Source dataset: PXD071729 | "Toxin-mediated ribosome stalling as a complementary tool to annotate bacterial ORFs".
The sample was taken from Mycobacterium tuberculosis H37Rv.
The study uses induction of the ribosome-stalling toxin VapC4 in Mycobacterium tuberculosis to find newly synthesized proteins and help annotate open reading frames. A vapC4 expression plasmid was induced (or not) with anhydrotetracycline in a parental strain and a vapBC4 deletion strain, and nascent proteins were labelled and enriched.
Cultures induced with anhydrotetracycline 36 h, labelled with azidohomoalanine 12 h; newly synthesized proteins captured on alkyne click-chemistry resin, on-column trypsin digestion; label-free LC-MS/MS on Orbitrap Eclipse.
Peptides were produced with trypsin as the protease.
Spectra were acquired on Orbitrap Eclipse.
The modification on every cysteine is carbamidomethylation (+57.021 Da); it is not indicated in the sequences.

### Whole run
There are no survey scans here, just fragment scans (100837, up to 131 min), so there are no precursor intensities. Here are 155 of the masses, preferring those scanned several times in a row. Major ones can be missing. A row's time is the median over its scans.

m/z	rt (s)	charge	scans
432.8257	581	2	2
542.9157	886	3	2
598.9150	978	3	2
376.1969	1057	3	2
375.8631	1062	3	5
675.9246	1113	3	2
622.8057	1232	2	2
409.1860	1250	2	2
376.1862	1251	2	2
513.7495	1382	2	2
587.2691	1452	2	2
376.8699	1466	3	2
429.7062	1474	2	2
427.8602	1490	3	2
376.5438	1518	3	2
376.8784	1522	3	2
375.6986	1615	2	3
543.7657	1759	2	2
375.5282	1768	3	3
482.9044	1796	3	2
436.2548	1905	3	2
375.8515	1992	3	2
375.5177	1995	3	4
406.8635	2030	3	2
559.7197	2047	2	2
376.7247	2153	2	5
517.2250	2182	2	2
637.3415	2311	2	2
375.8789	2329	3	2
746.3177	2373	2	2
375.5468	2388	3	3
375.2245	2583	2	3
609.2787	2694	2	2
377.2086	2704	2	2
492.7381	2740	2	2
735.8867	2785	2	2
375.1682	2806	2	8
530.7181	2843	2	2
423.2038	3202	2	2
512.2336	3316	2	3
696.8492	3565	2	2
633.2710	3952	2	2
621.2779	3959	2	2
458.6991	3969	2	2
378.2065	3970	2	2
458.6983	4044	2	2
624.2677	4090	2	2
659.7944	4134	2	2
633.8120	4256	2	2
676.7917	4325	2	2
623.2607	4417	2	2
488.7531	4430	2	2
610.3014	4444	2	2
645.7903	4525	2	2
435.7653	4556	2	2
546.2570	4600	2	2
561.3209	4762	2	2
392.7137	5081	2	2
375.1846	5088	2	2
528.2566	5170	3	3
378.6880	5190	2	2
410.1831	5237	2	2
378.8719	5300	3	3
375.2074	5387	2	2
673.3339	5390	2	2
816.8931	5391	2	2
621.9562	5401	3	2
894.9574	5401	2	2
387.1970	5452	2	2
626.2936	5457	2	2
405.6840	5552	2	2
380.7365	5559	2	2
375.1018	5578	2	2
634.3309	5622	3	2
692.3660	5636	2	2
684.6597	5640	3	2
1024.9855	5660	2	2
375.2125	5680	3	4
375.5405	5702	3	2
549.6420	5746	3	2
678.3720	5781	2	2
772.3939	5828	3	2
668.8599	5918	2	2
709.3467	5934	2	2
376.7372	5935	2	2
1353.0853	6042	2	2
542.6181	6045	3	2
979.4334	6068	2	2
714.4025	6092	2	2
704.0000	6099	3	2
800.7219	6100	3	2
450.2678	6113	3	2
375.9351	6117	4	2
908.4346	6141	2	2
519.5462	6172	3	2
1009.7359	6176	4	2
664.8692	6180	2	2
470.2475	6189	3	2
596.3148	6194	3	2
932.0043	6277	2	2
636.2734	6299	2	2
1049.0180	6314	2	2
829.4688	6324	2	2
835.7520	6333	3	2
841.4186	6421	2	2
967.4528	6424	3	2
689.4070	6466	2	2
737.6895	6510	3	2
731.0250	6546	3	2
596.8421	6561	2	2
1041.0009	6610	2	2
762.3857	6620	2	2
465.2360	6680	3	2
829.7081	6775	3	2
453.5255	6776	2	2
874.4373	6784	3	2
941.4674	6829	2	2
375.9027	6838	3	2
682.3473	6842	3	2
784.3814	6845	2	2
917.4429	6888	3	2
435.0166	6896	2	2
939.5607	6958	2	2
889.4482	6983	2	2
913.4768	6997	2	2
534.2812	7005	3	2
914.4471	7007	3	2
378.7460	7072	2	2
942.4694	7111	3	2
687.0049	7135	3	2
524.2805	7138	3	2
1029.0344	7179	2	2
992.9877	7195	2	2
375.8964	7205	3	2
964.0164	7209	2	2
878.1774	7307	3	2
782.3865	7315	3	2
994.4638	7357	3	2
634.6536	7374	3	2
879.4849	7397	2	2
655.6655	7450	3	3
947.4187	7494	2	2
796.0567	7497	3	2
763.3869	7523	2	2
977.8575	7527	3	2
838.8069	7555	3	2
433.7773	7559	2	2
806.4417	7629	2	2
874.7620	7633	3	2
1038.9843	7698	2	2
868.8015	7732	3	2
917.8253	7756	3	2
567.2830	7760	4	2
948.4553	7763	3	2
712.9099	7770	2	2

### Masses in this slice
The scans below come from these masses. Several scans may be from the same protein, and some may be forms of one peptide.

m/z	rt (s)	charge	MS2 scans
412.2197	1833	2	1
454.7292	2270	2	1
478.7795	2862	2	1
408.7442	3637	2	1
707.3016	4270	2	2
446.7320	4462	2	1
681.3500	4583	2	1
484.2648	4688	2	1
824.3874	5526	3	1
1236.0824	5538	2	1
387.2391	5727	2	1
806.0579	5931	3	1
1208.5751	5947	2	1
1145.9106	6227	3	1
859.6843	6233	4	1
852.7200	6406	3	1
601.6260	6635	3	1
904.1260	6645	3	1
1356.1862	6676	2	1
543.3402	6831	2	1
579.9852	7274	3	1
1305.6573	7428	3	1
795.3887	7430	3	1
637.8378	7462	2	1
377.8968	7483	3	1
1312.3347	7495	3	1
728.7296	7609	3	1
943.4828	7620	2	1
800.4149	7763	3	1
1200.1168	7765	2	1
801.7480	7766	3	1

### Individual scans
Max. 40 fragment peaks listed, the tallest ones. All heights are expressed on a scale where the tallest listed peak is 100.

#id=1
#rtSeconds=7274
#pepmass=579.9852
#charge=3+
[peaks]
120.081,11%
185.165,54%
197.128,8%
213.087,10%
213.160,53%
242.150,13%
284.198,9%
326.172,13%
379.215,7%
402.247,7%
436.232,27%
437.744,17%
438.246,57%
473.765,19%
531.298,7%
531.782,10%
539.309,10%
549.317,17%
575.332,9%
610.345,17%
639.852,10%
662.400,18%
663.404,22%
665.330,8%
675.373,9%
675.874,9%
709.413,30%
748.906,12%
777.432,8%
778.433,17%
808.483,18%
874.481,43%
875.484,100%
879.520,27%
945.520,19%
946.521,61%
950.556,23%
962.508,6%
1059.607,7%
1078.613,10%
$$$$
Peptide call: AAVFAEAQAAVVAHGVAR
Confidence in the match: high
Source protein: Possible dehydrogenase/reductase (Rv0331, O07255)
Fragment assignments: 709.41 is y7, 879.52 is y9, 950.56 is y10, 808.48 is y8, 610.35 is y6, 242.15 is b3, 748.91 is y15++, 120.08 is immonium F, 639.85 is y13++, 539.31 is y5, 1078.61 is y11, 675.87 is y14++ 13C, 575.33 is y12++, 675.37 is y14++, 531.30 is y11-NH3++, 402.25 is y4
Further peaks fit a co-eluting peptide: VLAPDLIGFGR (2+), giving 213.16 is b2, 284.20 is b3, 436.23 is y4, 549.32 is y5, 662.40 is y6, 777.43 is y7, 874.48 is y8, 945.52 is y9

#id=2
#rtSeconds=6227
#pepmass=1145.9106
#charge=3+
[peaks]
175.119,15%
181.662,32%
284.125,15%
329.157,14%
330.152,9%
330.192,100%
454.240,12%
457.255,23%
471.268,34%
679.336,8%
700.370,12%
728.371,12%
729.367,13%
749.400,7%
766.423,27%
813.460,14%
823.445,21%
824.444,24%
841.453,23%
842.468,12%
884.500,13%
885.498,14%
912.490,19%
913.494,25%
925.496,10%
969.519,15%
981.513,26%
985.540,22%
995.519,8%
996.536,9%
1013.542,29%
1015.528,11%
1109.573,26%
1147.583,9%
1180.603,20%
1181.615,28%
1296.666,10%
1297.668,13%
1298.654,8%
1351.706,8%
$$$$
Peptide call: RGDNATLLATPADTGLSQSESGIAGAGTGPPTPGAAR
Confidence in the match: fairly high
Source protein: Serine/threonine-protein kinase PknD (pknD, P9WI79)
Fragment assignments: 471.27 is y5, 1013.54 is b10, 1181.62 is y14 13C, 766.42 is y8, 981.51 is y11, 1109.57 is y13, 841.45 is b8, 985.54 is a10, 823.45 is y9, 1180.60 is y14, 912.49 is b9, 284.13 is int(PAD), 175.12 is y1, 813.46 is a8, 329.16 is b3, 885.50 is a9 13C, 1297.67 is b13 13C, 884.50 is a9, 728.37 is b7, 454.24 is y5-NH3, 1296.67 is b13, 995.52 is b10-H2O, 749.40 is y8-NH3

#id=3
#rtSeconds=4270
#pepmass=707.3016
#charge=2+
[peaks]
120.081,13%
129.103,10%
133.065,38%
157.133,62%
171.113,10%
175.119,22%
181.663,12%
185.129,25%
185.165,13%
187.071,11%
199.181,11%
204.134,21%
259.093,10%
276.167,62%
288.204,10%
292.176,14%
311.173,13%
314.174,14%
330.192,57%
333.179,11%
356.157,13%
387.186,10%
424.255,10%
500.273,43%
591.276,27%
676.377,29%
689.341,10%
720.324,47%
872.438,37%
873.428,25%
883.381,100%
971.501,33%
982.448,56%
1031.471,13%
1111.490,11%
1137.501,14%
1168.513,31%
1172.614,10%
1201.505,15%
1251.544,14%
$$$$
Peptide call: GGMGEVYEAEDTR
Confidence in the match: high
Source protein: Serine/threonine-protein kinase PknD (pknD, P9WI79)
Fragment assignments: 883.38 is y7, 276.17 is y2, 982.45 is y8, 720.32 is y6, 1168.51 is y10, 591.28 is y5, 175.12 is y1, 1111.49 is y9

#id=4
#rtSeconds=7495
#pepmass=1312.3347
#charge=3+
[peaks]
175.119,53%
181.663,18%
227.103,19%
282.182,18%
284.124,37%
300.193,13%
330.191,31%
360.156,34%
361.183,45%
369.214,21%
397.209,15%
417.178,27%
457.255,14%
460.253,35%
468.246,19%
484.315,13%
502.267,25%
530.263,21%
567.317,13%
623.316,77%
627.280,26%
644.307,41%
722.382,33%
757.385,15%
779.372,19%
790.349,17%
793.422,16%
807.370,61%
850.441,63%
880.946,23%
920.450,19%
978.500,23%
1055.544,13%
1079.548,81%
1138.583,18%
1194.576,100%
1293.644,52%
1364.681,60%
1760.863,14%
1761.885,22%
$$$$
Peptide call: VVTLAAGSNNQTVLPFDGLNYPEGLAVDTQGAVYVADR
Confidence in the match: fairly high
Source protein: Serine/threonine-protein kinase PknD (pknD, P9WI79)
Fragment assignments: 1194.58 is y11, 1079.55 is y10, 623.32 is y5, 850.44 is y8, 1364.68 is y13, 175.12 is y1, 1293.64 is y12, 361.18 is y3, 644.31 is int(PFDGLN), 284.12 is int(PEG), 460.25 is y4, 360.16 is int(PFD), 722.38 is y6, 417.18 is int(PFDG), 880.95 is y17++, 978.50 is y9, 530.26 is int(PFDGL), 468.25 is int(PEGLA), 227.10 is int(PE), 282.18 is b3-H2O, 1138.58 is b12-H2O, 793.42 is y7, 397.21 is int(PEGL), 300.19 is b3, 1055.54 is b11, 484.32 is b5, 567.32 is int(PEGLAV)

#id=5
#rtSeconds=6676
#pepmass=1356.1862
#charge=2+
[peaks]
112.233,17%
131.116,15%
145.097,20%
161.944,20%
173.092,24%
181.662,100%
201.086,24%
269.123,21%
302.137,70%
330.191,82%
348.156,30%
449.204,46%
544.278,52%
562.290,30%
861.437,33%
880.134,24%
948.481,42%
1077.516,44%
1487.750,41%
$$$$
Peptide call: TAEFLVQGTLYPDVVESGGGSGTANIK via the M+1 peak
Confidence in the match: fairly high
Source protein: GMP synthase [glutamine-hydrolyzing] (guaA, P9WMS7)
Fragment assignments: 302.14 is b3, 544.28 is b5-H2O, 449.20 is b4, 1077.52 is y12, 948.48 is y11, 1487.75 is y16, 861.44 is y10, 348.16 is int(AEF), 562.29 is b5, 201.09 is int(AE), 173.09 is b2, 145.10 is a2

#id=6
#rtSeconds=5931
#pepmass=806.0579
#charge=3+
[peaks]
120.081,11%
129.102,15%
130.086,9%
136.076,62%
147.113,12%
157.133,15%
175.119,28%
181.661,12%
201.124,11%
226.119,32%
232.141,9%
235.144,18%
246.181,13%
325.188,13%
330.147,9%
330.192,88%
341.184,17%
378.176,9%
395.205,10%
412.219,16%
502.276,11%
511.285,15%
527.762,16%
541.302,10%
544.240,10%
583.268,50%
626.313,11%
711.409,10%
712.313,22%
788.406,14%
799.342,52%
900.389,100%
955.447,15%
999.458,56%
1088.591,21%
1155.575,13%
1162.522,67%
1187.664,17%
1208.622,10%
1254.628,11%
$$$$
Peptide call: LSPSGVAVDSAGNVYVTSEGMYGR
Confidence in the match: high
Source protein: Serine/threonine-protein kinase PknD (pknD, P9WI79)
Fragment assignments: 900.39 is y8, 1162.52 is y10, 136.08 is immonium Y, 999.46 is y9, 799.34 is y7, 583.27 is y5, 175.12 is y1, 712.31 is y6, 341.18 is int(PSGV), 412.22 is int(PSGVA), 511.29 is int(PSGVAV), 1155.58 is b13, 1254.63 is b14, 201.12 is b2, 541.30 is b6, 395.21 is y3, 711.41 is b8, 378.18 is y3-NH3, 232.14 is y2

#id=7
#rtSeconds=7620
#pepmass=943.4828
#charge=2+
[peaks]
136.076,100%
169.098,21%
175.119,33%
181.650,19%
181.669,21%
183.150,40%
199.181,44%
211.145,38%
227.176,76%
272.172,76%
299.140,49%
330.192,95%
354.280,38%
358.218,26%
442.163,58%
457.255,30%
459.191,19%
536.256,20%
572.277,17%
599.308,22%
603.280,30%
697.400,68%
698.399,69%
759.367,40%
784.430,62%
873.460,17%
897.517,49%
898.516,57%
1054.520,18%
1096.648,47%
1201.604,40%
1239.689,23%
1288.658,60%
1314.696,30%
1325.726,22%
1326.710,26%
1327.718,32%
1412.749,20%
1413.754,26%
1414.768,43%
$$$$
Peptide call: LPM[Oxidation]DVISELIGVPDTDR
Confidence in the match: fairly high
Source protein: Putative cytochrome P450 123 (cyp123, P9WPP5)
Fragment assignments: 1414.77 is y13 13C, 183.15 is a2, 759.37 is y7, 1201.60 is y11, 211.15 is b2, 175.12 is y1, 1314.70 is y12, 603.28 is y5, 1413.75 is y13, 572.28 is b5

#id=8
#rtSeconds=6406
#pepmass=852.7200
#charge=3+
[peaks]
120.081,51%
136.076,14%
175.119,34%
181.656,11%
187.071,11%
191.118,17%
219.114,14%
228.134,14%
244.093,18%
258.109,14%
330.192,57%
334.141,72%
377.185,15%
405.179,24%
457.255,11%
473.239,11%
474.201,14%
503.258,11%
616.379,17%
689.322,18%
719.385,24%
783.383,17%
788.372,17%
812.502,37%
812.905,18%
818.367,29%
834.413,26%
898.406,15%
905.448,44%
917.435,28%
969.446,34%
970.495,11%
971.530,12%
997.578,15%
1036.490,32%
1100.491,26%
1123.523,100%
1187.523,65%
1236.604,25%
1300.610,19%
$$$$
Peptide call: ADEIAFGYSDDGIDAVVEADEQAR
Confidence in the match: fairly high
Source protein: 1D-myo-inositol 2-acetamido-2-deoxy-alpha-D-glucopyranoside deacetylase (mshB, P9WJN3)
Fragment assignments: 120.08 is immonium F, 175.12 is y1, 818.37 is y7, 917.44 is y8, 689.32 is y6, 136.08 is immonium Y, 187.07 is b2, 503.26 is y4
Further peaks fit a co-eluting peptide: FADALSMADNVM[Oxidation]TFR (2+), giving 219.11 is b2, 334.14 is b3, 405.18 is b4, 783.38 is y6, 898.41 is y7, 969.45 is y8, 1100.49 is y9, 1187.52 is y10, 1300.61 is y11

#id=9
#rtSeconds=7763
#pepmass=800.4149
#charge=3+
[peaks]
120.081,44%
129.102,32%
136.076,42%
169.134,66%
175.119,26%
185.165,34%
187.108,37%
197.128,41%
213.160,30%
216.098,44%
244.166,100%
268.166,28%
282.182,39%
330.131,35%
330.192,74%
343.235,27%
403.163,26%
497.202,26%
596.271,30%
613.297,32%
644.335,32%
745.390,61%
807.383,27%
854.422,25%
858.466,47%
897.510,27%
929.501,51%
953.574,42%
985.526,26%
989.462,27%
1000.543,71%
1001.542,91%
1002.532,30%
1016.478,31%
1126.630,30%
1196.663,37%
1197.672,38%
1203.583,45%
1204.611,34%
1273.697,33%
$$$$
Peptide call: GVDNQVGYGVVDPVAALTWDVPK
Confidence in the match: fairly high
Source protein: Mycosin-5 (mycP5, O53945)
Fragment assignments: 244.17 is y2, 1000.54 is y9, 169.13 is int(PV-CO), 745.39 is y6, 929.50 is y8, 858.47 is y7, 1203.58 is b12, 136.08 is immonium Y, 197.13 is int(PV), 1197.67 is y11 13C, 1196.66 is y11, 613.30 is b6, 644.34 is y5, 129.10 is a2, 596.27 is b6-NH3, 268.17 is int(PVA), 343.24 is y3, 989.46 is b10, 497.20 is b5-NH3, 403.16 is int(TWD)

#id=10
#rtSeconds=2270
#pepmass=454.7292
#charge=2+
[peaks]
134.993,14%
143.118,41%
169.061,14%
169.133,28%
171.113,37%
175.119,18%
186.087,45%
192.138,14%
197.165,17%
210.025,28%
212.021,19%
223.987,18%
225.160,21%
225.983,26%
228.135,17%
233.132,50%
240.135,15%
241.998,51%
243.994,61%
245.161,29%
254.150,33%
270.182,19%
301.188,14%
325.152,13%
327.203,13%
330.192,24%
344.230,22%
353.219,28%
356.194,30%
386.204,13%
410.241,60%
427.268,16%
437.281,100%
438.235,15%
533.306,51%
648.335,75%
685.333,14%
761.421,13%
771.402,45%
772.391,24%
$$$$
Peptide call: M[Oxidation]IDGTSLR
Confidence in the match: high
Source protein: Serine/threonine-protein kinase PknD (pknD, P9WI79)
Fragment assignments: 648.34 is y6, 533.31 is y5, 233.13 is a2, 175.12 is y1, 761.42 is y7

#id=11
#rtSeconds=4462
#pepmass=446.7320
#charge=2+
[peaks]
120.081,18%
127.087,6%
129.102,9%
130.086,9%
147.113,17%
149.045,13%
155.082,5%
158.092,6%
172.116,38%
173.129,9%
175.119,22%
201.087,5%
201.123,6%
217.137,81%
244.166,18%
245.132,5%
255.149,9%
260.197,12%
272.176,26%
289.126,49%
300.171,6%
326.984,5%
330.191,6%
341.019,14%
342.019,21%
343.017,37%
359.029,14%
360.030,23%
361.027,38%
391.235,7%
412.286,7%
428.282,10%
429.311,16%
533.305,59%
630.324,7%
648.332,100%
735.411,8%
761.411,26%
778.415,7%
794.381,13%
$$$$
Relative to scan 10, this peptide measures about 15.99 Da lighter. The peaks in common include that scan's y1, y5, y6 and y7.
Peptide call: MIDGTSLR
Confidence in the match: high
Source protein: Serine/threonine-protein kinase PknD (pknD, P9WI79)
Fragment assignments: 648.33 is y6, 217.14 is a2, 533.31 is y5, 761.41 is y7, 175.12 is y1, 630.32 is y6-H2O, 158.09 is y1-NH3, 245.13 is b2

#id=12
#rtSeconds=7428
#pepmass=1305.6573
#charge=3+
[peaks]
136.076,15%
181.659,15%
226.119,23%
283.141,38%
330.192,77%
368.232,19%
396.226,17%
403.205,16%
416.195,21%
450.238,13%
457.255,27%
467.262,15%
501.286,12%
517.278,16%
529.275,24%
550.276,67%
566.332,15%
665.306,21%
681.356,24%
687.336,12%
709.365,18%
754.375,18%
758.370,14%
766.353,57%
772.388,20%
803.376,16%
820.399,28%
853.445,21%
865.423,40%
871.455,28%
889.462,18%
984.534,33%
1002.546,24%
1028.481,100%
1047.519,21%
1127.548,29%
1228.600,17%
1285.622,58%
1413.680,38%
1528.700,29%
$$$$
Peptide call: LATGSTGTTVLPFNGLYQPQGLAVDGAGTVYVTDFNNR
Confidence in the match: fairly high
Source protein: Serine/threonine-protein kinase PknD (pknD, P9WI79)
Fragment assignments: 1028.48 is y8, 550.28 is y4, 1285.62 is y11, 766.35 is y6, 865.42 is y7, 283.14 is int(PQG), 1413.68 is y13, 984.53 is b11-H2O, 1127.55 is y9, 1528.70 is y14, 871.46 is b10-H2O, 1002.55 is b11, 529.28 is int(PFNGL), 226.12 is int(QP), 1047.52 is y20++, 665.31 is y5, 416.20 is int(PFNG), 772.39 is b9-H2O, 889.46 is b10, 1228.60 is y10, 396.23 is int(PQGL), 403.21 is y3, 566.33 is int(PQGLAV), 467.26 is int(PQGLA), 136.08 is immonium Y

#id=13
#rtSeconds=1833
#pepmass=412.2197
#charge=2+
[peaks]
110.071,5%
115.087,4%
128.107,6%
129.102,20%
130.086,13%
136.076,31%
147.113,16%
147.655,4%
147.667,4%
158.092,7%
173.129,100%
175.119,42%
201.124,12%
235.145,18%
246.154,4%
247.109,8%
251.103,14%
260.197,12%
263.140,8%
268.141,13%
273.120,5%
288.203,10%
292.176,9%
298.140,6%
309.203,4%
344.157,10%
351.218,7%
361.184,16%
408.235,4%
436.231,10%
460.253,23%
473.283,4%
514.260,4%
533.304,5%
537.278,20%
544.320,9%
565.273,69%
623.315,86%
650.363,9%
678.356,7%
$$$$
Peptide call: TVYVADR
Confidence in the match: high
Source protein: Serine/threonine-protein kinase PknD (pknD, P9WI79)
Fragment assignments: 173.13 is a2, 623.32 is y5, 175.12 is y1, 136.08 is immonium Y, 460.25 is y4, 235.15 is int(VY-CO), 361.18 is y3, 201.12 is b2, 344.16 is y3-NH3, 263.14 is int(VY), 158.09 is y1-NH3, 273.12 is y2-NH3

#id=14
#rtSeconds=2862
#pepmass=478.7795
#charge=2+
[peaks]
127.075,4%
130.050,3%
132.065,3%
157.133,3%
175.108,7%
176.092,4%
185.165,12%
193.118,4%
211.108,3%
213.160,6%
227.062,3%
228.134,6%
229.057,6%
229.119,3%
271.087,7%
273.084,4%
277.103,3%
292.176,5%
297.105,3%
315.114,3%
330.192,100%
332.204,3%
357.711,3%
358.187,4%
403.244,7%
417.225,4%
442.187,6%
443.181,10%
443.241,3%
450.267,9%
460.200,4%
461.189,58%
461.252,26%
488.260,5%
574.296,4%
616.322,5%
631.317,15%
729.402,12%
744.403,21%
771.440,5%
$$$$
Peptide call: LVLGSASPGR
Confidence in the match: fairly high
Source protein: Nucleoside triphosphate pyrophosphatase (Rv3282, P9WK27)
Fragment assignments: 744.40 is y8, 631.32 is y7, 185.17 is a2, 213.16 is b2, 574.30 is y6

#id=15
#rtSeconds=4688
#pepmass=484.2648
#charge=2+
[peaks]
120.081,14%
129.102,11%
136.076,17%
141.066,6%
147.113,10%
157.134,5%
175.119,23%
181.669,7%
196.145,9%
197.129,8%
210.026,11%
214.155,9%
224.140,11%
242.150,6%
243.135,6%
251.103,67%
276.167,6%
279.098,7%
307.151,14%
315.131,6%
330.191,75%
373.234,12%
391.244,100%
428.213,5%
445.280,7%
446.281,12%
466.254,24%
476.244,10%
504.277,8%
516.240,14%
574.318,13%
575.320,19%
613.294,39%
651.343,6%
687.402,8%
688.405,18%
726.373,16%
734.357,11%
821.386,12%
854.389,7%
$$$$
Peptide call: QLLPPEDR
Confidence in the match: high
Source protein: Possible dehydrogenase/reductase (Rv0331, O07255)
Fragment assignments: 613.29 is y5, 175.12 is y1, 726.37 is y6, 307.15 is y5++, 516.24 is y4, 224.14 is b2-H2O, 214.16 is a2, 242.15 is b2

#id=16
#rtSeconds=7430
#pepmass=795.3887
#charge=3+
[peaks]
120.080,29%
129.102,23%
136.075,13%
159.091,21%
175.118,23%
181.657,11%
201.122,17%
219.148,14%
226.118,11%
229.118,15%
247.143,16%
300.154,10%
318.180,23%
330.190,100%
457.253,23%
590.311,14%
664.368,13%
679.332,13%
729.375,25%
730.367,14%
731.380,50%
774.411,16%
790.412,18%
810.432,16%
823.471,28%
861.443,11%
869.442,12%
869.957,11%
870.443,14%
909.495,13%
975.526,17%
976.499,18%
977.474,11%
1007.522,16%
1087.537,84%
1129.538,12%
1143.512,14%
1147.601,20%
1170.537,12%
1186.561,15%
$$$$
Peptide call: TSQNSELNNMQDLVEDYKKK
Confidence in the match: low
Source protein: Keratin, type II cytoskeletal 2 epidermal (KRT2, P35908, Homo sapiens) (or a close relative), a common contaminant, if the peptide is right
Fragment assignments: 129.10 is y1-H2O, 810.43 is y6, 136.08 is immonium Y, 664.37 is y5-NH3, 909.50 is y7, 869.44 is y14++, 977.47 is y16++

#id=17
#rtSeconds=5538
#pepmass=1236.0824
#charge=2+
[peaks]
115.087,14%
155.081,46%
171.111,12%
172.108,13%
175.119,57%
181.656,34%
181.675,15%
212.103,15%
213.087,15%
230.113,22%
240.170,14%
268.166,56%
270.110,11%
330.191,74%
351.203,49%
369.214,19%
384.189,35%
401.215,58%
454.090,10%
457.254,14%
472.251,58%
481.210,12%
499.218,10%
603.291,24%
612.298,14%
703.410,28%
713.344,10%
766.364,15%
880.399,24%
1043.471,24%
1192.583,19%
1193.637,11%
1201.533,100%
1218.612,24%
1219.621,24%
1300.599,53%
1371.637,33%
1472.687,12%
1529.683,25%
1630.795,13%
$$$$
Peptide call: AASDPGLTQTGTAVGTYNYMAPER
Confidence in the match: high
Source protein: Serine/threonine-protein kinase PknD (pknD, P9WI79)
Fragment assignments: 1201.53 is y10, 472.25 is y4, 401.22 is y3, 175.12 is y1, 268.17 is int(PGL), 1300.60 is y11, 155.08 is int(PG), 384.19 is y3-NH3, 1371.64 is y12, 603.29 is y5, 1043.47 is y8, 880.40 is y7, 230.11 is b3, 369.21 is int(PGLT), 212.10 is b3-H2O, 213.09 is int(DP), 766.36 is y6, 612.30 is b7, 115.09 is a2, 171.11 is int(GL), 481.21 is b6-H2O, 1472.69 is y13, 270.11 is int(DPG), 713.34 is b8, 499.22 is b6

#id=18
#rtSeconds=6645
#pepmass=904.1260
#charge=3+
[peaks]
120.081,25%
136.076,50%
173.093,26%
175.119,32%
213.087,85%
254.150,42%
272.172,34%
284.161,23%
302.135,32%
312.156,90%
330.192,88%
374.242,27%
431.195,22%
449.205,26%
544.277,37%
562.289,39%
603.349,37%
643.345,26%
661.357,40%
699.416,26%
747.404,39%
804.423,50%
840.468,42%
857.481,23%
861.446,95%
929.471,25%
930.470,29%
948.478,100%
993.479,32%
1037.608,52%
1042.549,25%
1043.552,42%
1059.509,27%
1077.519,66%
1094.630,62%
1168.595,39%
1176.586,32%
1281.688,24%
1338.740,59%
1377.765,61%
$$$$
Peptide call: TAEFLVQGTLYPDVVESGGGSGTANIK
Confidence in the match: high
Source protein: GMP synthase [glutamine-hydrolyzing] (guaA, P9WMS7)
Fragment assignments: 948.48 is y11, 861.45 is y10, 312.16 is int(PDV), 213.09 is int(PD), 1077.52 is y12, 804.42 is y9, 136.08 is immonium Y, 1043.55 is b10-NH3, 661.36 is b6, 747.40 is y8, 562.29 is b5, 603.35 is y6, 544.28 is b5-H2O, 1176.59 is y13, 302.14 is b3, 930.47 is b9-H2O 13C, 374.24 is y3, 1059.51 is y12-H2O, 643.35 is b6-H2O, 449.21 is b4, 173.09 is b2, 120.08 is immonium F, 929.47 is b9-H2O, 431.20 is b4-H2O

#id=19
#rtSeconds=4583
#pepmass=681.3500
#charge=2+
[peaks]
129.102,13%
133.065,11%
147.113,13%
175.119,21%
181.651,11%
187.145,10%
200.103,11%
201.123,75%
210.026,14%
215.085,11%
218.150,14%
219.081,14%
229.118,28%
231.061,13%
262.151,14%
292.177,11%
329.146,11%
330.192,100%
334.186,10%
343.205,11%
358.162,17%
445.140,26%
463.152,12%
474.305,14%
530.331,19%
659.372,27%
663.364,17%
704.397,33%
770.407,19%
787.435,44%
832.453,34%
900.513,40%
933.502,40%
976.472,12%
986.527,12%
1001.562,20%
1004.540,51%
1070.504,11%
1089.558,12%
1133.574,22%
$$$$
Peptide call: DLEATQTELVSR
Confidence in the match: high
Source protein: Conserved protein (Rv0546c, O06412)
Fragment assignments: 201.12 is a2, 1004.54 is y9, 933.50 is y8, 832.45 is y7, 704.40 is y6, 229.12 is b2, 1133.57 is y10, 175.12 is y1, 358.16 is b3, 262.15 is y2, 474.31 is y4, 986.53 is y9-H2O
Further peaks fit a co-eluting peptide: DDMTLQEAQIAK (2+), giving 147.11 is y1, 218.15 is y2, 231.06 is b2, 463.15 is b4, 530.33 is y5, 659.37 is y6, 787.44 is y7, 900.51 is y8, 1001.56 is y9

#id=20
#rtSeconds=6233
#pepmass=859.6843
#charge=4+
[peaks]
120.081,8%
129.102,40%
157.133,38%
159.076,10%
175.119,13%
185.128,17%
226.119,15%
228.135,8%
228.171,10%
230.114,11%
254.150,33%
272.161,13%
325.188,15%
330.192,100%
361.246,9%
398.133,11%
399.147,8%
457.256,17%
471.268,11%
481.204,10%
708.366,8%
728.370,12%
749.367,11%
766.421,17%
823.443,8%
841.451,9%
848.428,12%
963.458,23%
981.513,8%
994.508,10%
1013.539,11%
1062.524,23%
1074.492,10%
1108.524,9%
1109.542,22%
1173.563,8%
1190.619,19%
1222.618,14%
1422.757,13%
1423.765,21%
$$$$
The same neutral mass as scan 2, at another charge and at about the same time. The peaks in common include scan 2's b7, b8, b10, y1, y5, y8, y9 and y11.
Peptide call: RGDNATLLATPADTGLSQSESGIAGAGTGPPTPGAAR
Confidence in the match: low
Source protein: Serine/threonine-protein kinase PknD (pknD, P9WI79), if the peptide is right
Fragment assignments: 766.42 is y8, 175.12 is y1, 728.37 is b7, 471.27 is y5, 1013.54 is b10, 841.45 is b8, 823.44 is y9, 981.51 is y11

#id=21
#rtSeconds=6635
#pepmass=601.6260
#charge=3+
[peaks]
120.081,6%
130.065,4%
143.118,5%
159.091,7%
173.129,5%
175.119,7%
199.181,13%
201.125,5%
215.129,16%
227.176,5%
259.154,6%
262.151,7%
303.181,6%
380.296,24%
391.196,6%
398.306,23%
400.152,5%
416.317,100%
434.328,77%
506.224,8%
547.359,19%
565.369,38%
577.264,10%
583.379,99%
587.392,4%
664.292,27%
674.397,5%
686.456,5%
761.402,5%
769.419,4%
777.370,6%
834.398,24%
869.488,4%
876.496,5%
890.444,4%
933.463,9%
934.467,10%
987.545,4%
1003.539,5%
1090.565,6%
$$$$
Peptide call: WAQLTADHADQLGGYR via the M+1 peak
Confidence in the match: very low
Also possible: HPPLNCAVNRHDESR via the M+1 peak [very low]
The fragments do not clearly separate these candidates.
Source protein: 1D-myo-inositol 2-acetamido-2-deoxy-alpha-D-glucopyranoside deacetylase (mshB, P9WJN3), if the peptide is right
Fragment assignments for the leading candidate: 175.12 is y1, 159.09 is immonium W

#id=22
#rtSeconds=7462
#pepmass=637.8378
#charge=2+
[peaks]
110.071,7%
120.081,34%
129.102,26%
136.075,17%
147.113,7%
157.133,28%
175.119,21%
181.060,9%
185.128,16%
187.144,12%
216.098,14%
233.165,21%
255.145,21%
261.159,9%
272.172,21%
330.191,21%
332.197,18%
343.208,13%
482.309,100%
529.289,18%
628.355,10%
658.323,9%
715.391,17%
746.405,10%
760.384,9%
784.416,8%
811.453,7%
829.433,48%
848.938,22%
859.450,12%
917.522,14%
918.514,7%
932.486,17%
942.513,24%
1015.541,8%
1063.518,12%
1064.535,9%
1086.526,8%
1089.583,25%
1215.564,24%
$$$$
Peptide call: IPMWVEETLR via the M+1 peak
Confidence in the match: fairly high
Source protein: Putative cytochrome P450 123 (cyp123, P9WPP5)
Fragment assignments: 175.12 is y1, 932.49 is y7, 1063.52 is y8, 746.41 is y6

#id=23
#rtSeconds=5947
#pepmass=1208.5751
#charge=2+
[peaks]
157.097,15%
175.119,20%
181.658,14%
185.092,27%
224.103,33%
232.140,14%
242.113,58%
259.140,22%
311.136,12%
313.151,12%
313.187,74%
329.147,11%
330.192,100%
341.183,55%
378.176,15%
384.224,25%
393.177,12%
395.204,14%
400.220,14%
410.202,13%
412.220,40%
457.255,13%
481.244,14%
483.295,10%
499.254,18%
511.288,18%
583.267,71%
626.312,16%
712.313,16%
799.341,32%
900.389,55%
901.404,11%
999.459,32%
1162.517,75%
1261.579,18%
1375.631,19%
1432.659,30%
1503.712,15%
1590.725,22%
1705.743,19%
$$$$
Same neutral mass as scan 6, at another charge and at about the same time. The peaks in common include scan 6's y2, y3, y5, y6, y7, y8, y9 and y10.
Peptide call: LSPSGVAVDSAGNVYVTSEGMYGR
Confidence in the match: high
Source protein: Serine/threonine-protein kinase PknD (pknD, P9WI79)
Fragment assignments: 1162.52 is y10, 583.27 is y5, 242.11 is int(PSG), 900.39 is y8, 341.18 is int(PSGV), 412.22 is int(PSGVA), 224.10 is int(PSG-H2O), 799.34 is y7, 999.46 is y9, 1432.66 is y13, 185.09 is int(SP), 1590.73 is y15, 175.12 is y1, 1705.74 is y16, 1375.63 is y12, 1261.58 is y11, 511.29 is int(PSGVAV), 712.31 is y6, 157.10 is int(GV), 378.18 is y3-NH3, 395.20 is y3, 232.14 is y2, 329.15 is int(SPSG)

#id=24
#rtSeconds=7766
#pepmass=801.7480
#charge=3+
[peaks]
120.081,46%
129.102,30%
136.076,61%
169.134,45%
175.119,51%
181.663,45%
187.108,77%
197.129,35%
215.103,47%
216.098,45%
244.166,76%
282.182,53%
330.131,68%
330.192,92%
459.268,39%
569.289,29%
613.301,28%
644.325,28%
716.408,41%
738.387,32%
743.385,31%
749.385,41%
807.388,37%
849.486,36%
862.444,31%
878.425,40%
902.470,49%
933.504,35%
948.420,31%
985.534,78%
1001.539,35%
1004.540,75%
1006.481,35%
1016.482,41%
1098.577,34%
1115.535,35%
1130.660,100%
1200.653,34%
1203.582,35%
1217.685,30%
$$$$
Peptide call: GVDNQVGYGVVDPVAALTW[Trp->Kynurenin]DVPK
Confidence in the match: very low
Source protein: Mycosin-5 (mycP5, O53945), if the peptide is right
Fragment assignments: 244.17 is y2, 1004.54 is y9, 136.08 is immonium Y, 749.39 is y6, 1203.58 is b12, 933.50 is y8, 1200.65 is y11, 129.10 is a2, 613.30 is b6

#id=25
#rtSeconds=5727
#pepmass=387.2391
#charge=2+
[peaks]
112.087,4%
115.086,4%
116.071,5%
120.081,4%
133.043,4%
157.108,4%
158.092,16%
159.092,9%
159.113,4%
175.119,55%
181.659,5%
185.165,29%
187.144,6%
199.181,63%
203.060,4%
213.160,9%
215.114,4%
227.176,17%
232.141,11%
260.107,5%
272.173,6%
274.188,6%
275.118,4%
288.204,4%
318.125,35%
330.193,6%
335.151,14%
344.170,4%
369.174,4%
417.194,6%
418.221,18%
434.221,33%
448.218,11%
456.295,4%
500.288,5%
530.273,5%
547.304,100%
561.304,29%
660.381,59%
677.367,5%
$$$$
Peptide call: LIGMALR
Confidence in the match: low
Source protein: Apolipoprotein N-acyltransferase (lnt_1, A0A654ZMS3), if the peptide is right
Fragment assignments: 547.30 is y5, 199.18 is a2, 175.12 is y1, 227.18 is b2, 158.09 is y1-NH3, 530.27 is y5-NH3, 260.11 is int(GMA), 288.20 is y2, 157.11 is y1-H2O, 112.09 is immonium R-NH3

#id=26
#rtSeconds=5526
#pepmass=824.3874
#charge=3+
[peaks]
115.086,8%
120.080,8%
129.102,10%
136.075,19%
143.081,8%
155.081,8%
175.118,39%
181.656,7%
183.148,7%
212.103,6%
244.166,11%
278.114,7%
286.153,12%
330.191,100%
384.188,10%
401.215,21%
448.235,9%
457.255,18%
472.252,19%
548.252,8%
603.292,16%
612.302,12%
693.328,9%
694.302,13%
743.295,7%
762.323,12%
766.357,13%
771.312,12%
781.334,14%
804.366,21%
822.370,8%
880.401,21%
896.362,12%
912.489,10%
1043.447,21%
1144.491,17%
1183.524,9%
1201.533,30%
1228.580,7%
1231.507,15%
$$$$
Same neutral mass as scan 17, in a different charge state and at about the same time. Shared peaks include scan 17's b7, y1, y3, y4, y5, y6, y7 and y10.
Peptide call: AASDPGLTQTGTAVGTYNYMAPER
Confidence in the match: fairly high
Source protein: Serine/threonine-protein kinase PknD (pknD, P9WI79)
Fragment assignments: 175.12 is y1, 1201.53 is y10, 401.22 is y3, 880.40 is y7, 136.08 is immonium Y, 472.25 is y4, 603.29 is y5, 766.36 is y6, 612.30 is b7, 286.15 is y2-H2O, 384.19 is y3-NH3, 1183.52 is y10-H2O, 155.08 is int(PG), 115.09 is a2, 143.08 is b2, 278.11 is int(YN), 212.10 is b3-H2O
Further peaks fit a co-eluting peptide: AVSCSTFDSMDAMAR (2+), giving 448.24 is y4, 694.30 is y6, 781.33 is y7, 896.36 is y8, 1231.51 is y11

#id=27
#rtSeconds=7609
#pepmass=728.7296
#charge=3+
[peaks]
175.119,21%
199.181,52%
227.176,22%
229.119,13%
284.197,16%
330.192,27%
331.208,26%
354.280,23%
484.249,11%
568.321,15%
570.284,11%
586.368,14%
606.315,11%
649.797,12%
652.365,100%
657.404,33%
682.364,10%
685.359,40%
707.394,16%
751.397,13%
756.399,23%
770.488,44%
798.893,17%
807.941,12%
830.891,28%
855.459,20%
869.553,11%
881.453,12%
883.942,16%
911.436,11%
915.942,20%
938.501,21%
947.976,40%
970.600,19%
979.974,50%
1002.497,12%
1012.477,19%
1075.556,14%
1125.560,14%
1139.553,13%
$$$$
Peptide call: LIAAHLM[Oxidation]DPAPQPSQLRPGR
Confidence in the match: low
Source protein: Serine/threonine-protein kinase PknD (pknD, P9WI79), if the peptide is right
Fragment assignments: 652.37 is y12++, 199.18 is a2, 227.18 is b2, 175.12 is y1, 707.39 is p-CH4SO+++, 568.32 is y10++, 881.45 is b8
Further peaks fit a co-eluting peptide: LLGAGITSDAFHM[Oxidation]VAPAADGVR (3+), giving 284.20 is b3, 331.21 is y3, 685.36 is y7, 756.40 is y8

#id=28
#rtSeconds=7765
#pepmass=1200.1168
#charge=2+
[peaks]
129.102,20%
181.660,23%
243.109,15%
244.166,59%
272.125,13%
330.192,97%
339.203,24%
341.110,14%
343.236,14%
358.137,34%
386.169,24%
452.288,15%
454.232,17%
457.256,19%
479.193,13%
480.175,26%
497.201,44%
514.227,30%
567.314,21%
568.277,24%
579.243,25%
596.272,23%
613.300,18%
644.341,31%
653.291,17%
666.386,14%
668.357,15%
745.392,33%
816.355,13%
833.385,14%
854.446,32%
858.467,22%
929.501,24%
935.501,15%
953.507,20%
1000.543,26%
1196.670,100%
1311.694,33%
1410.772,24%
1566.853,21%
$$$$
Same neutral mass as scan 9, at another charge and at about the same time. The peaks in common include that scan's y2, y3, y5, y6, y7, y8, y9 and y11.
Peptide call: GVDNQVGYGVVDPVAALTWDVPK
Confidence in the match: high
Source protein: Mycosin-5 (mycP5, O53945)
Fragment assignments: 1196.67 is y11, 244.17 is y2, 497.20 is b5-NH3, 358.14 is int(DNQ), 1311.69 is y12, 745.39 is y6, 644.34 is y5, 514.23 is b5, 1000.54 is y9, 1410.77 is y13, 339.20 is int(PVAA), 929.50 is y8, 386.17 is b4, 596.27 is b6-NH3, 858.47 is y7, 1566.85 is y15, 129.10 is a2, 613.30 is b6, 653.29 is b7-NH3, 243.11 is int(NQ), 452.29 is int(PVAAL), 833.39 is b8, 343.24 is y3, 272.13 is b3, 816.36 is b8-NH3

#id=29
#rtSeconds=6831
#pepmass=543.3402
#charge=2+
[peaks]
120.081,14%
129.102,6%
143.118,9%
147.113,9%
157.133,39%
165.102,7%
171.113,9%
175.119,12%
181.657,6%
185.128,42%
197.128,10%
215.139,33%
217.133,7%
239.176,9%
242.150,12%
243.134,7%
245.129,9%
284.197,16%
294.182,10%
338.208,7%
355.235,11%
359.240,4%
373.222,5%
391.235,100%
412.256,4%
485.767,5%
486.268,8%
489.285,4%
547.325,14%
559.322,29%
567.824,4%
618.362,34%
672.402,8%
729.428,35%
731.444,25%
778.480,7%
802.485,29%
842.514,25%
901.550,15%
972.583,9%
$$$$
Peptide call: IAVAIAGVPFK
Confidence in the match: high
Source protein: Possible dehydrogenase/reductase (Rv0331, O07255)
Fragment assignments: 391.24 is y3, 185.13 is b2, 157.13 is a2, 618.36 is y6, 802.49 is y8, 731.44 is y7, 284.20 is b3, 901.55 is y9, 120.08 is immonium F, 547.33 is y5, 242.15 is int(AVA), 355.24 is b4, 197.13 is int(VP), 294.18 is y2, 143.12 is int(AV-CO), 171.11 is int(AV), 972.58 is y10, 147.11 is y1, 245.13 is int(PF), 217.13 is int(PF-CO), 129.10 is y1-H2O, 373.22 is y3-H2O
Further peaks fit a co-eluting peptide: EILGIAEAIR (2+), giving 175.12 is y1, 243.13 is b2, 359.24 is y3, 559.32 is y5, 672.40 is y6, 729.43 is y7, 842.51 is y8

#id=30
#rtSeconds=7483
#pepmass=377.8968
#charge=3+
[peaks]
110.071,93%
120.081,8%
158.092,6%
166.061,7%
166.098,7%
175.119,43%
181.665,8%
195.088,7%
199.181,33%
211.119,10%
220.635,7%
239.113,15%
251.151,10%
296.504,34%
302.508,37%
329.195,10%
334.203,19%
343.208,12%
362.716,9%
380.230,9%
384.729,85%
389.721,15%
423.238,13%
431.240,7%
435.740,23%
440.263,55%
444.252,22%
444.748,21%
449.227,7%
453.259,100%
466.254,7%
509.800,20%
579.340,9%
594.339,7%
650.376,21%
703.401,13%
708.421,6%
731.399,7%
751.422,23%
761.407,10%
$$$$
Peptide call: LIHTARPPAR
Confidence in the match: high
Source protein: Mycosin-5 (mycP5, O53945)
Fragment assignments: 453.26 is y8++, 110.07 is immonium H, 384.73 is y7++, 440.26 is y4, 175.12 is y1, 302.51 is y8+++, 199.18 is a2, 751.42 is y7-NH3, 444.25 is y8-H2O++, 650.38 is y6-NH3, 444.75 is y8-NH3++, 509.80 is y9++, 334.20 is y6++, 239.11 is int(HT), 423.24 is y4-NH3, 343.21 is y3, 211.12 is int(HT-CO), 329.20 is int(TAR), 251.15 is int(IH), 579.34 is y5-NH3, 466.25 is int(HTAR), 220.64 is y4++, 158.09 is y1-NH3

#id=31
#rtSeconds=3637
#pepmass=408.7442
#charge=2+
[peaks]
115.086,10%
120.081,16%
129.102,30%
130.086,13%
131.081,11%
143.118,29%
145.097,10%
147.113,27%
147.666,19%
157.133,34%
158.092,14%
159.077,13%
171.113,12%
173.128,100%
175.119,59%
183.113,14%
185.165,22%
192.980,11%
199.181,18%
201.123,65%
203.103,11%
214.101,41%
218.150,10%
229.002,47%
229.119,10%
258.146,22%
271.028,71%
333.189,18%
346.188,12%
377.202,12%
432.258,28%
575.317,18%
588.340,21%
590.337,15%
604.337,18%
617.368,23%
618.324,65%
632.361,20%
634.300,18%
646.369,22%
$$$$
Peptide call: IVGEVTAK
Confidence in the match: fairly high
Source protein: GMP synthase [glutamine-hydrolyzing] (guaA, P9WMS7)
Fragment assignments: 201.12 is y2-NH3, 129.10 is y1-H2O, 147.11 is y1, 185.17 is a2, 604.34 is y6, 130.09 is y1-NH3, 218.15 is y2

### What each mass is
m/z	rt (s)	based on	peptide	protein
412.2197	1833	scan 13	TVYVADR	pknD
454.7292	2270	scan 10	M[Oxidation]IDGTSLR	pknD
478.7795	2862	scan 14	LVLGSASPGR	Rv3282
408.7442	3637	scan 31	IVGEVTAK	guaA
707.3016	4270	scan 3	GGMGEVYEAEDTR	pknD
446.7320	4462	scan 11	MIDGTSLR	pknD
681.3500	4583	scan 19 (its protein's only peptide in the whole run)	DLEATQTELVSR	Conserved protein (O06412) (rests on one peptide)
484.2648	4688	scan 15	QLLPPEDR	Possible dehydrogenase/reductase (O07255)
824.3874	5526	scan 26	AASDPGLTQTGTAVGTYNYMAPER	pknD
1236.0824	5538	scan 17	AASDPGLTQTGTAVGTYNYMAPER	pknD
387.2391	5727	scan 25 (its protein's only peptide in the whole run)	LIGMALR (uncertain)	Apolipoprotein N-acyltransferase (A0A654ZMS3), if the peptide is right (rests on one peptide)
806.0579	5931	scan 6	LSPSGVAVDSAGNVYVTSEGMYGR	pknD
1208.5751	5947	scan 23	LSPSGVAVDSAGNVYVTSEGMYGR	pknD
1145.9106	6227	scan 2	RGDNATLLATPADTGLSQSESGIAGAGTGPPTPGAAR	pknD
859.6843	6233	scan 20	RGDNATLLATPADTGLSQSESGIAGAGTGPPTPGAAR (uncertain)	pknD, if the peptide is right
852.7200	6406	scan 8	ADEIAFGYSDDGIDAVVEADEQAR	mshB
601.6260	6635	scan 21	WAQLTADHADQLGGYR via the M+1 peak (only a guess)	mshB, if the peptide is right
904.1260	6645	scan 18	TAEFLVQGTLYPDVVESGGGSGTANIK	guaA
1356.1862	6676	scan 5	TAEFLVQGTLYPDVVESGGGSGTANIK via the M+1 peak	guaA
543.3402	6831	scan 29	IAVAIAGVPFK	Possible dehydrogenase/reductase (O07255)
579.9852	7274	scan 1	AAVFAEAQAAVVAHGVAR	Possible dehydrogenase/reductase (O07255)
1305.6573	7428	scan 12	LATGSTGTTVLPFNGLYQPQGLAVDGAGTVYVTDFNNR	pknD
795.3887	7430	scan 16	TSQNSELNNMQDLVEDYKKK (uncertain)	KRT2 of Homo sapiens (or a close relative), a contaminant, if the peptide is right
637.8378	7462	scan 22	IPMWVEETLR via the M+1 peak	cyp123
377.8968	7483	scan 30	LIHTARPPAR	mycP5
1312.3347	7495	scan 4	VVTLAAGSNNQTVLPFDGLNYPEGLAVDTQGAVYVADR	pknD
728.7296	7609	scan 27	LIAAHLM[Oxidation]DPAPQPSQLRPGR (uncertain)	pknD, if the peptide is right
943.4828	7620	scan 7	LPM[Oxidation]DVISELIGVPDTDR	cyp123
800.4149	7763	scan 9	GVDNQVGYGVVDPVAALTWDVPK	mycP5
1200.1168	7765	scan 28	GVDNQVGYGVVDPVAALTWDVPK	mycP5
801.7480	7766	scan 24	GVDNQVGYGVVDPVAALTW[Trp->Kynurenin]DVPK (only a guess)	mycP5, if the peptide is right

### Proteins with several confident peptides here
- Scans 1, 15 and 29: 3 peptides of Possible dehydrogenase/reductase (Rv0331, O07255). These scans cover residues 23-30, 149-159 and 304-321 of its 388 residues.
- Scans 2, 3, 4, 6, 10, 11, 12, 13, 17, 23 and 26: 8 peptides of Serine/threonine-protein kinase PknD (pknD, P9WI79). These scans cover residues 24-36, 94-101, 162-185, 290-326, 426-449, 453-528 and 648-654 of its 664 residues. Scans 20 and 27 may belong here too.
- Scans 5, 18 and 31: 2 peptides of GMP synthase [glutamine-hydrolyzing] (guaA, P9WMS7). These scans cover residues 329-355 and 411-418 of its 525 residues.
- Scans 7 and 22: 2 peptides of Putative cytochrome P450 123 (cyp123, P9WPP5). These scans cover residues 144-160 and 272-281 of its 402 residues.
- Scans 9, 28 and 30: 2 peptides of Mycosin-5 (mycP5, O53945). These scans cover residues 495-527 of its 585 residues. Scan 24 may belong here too.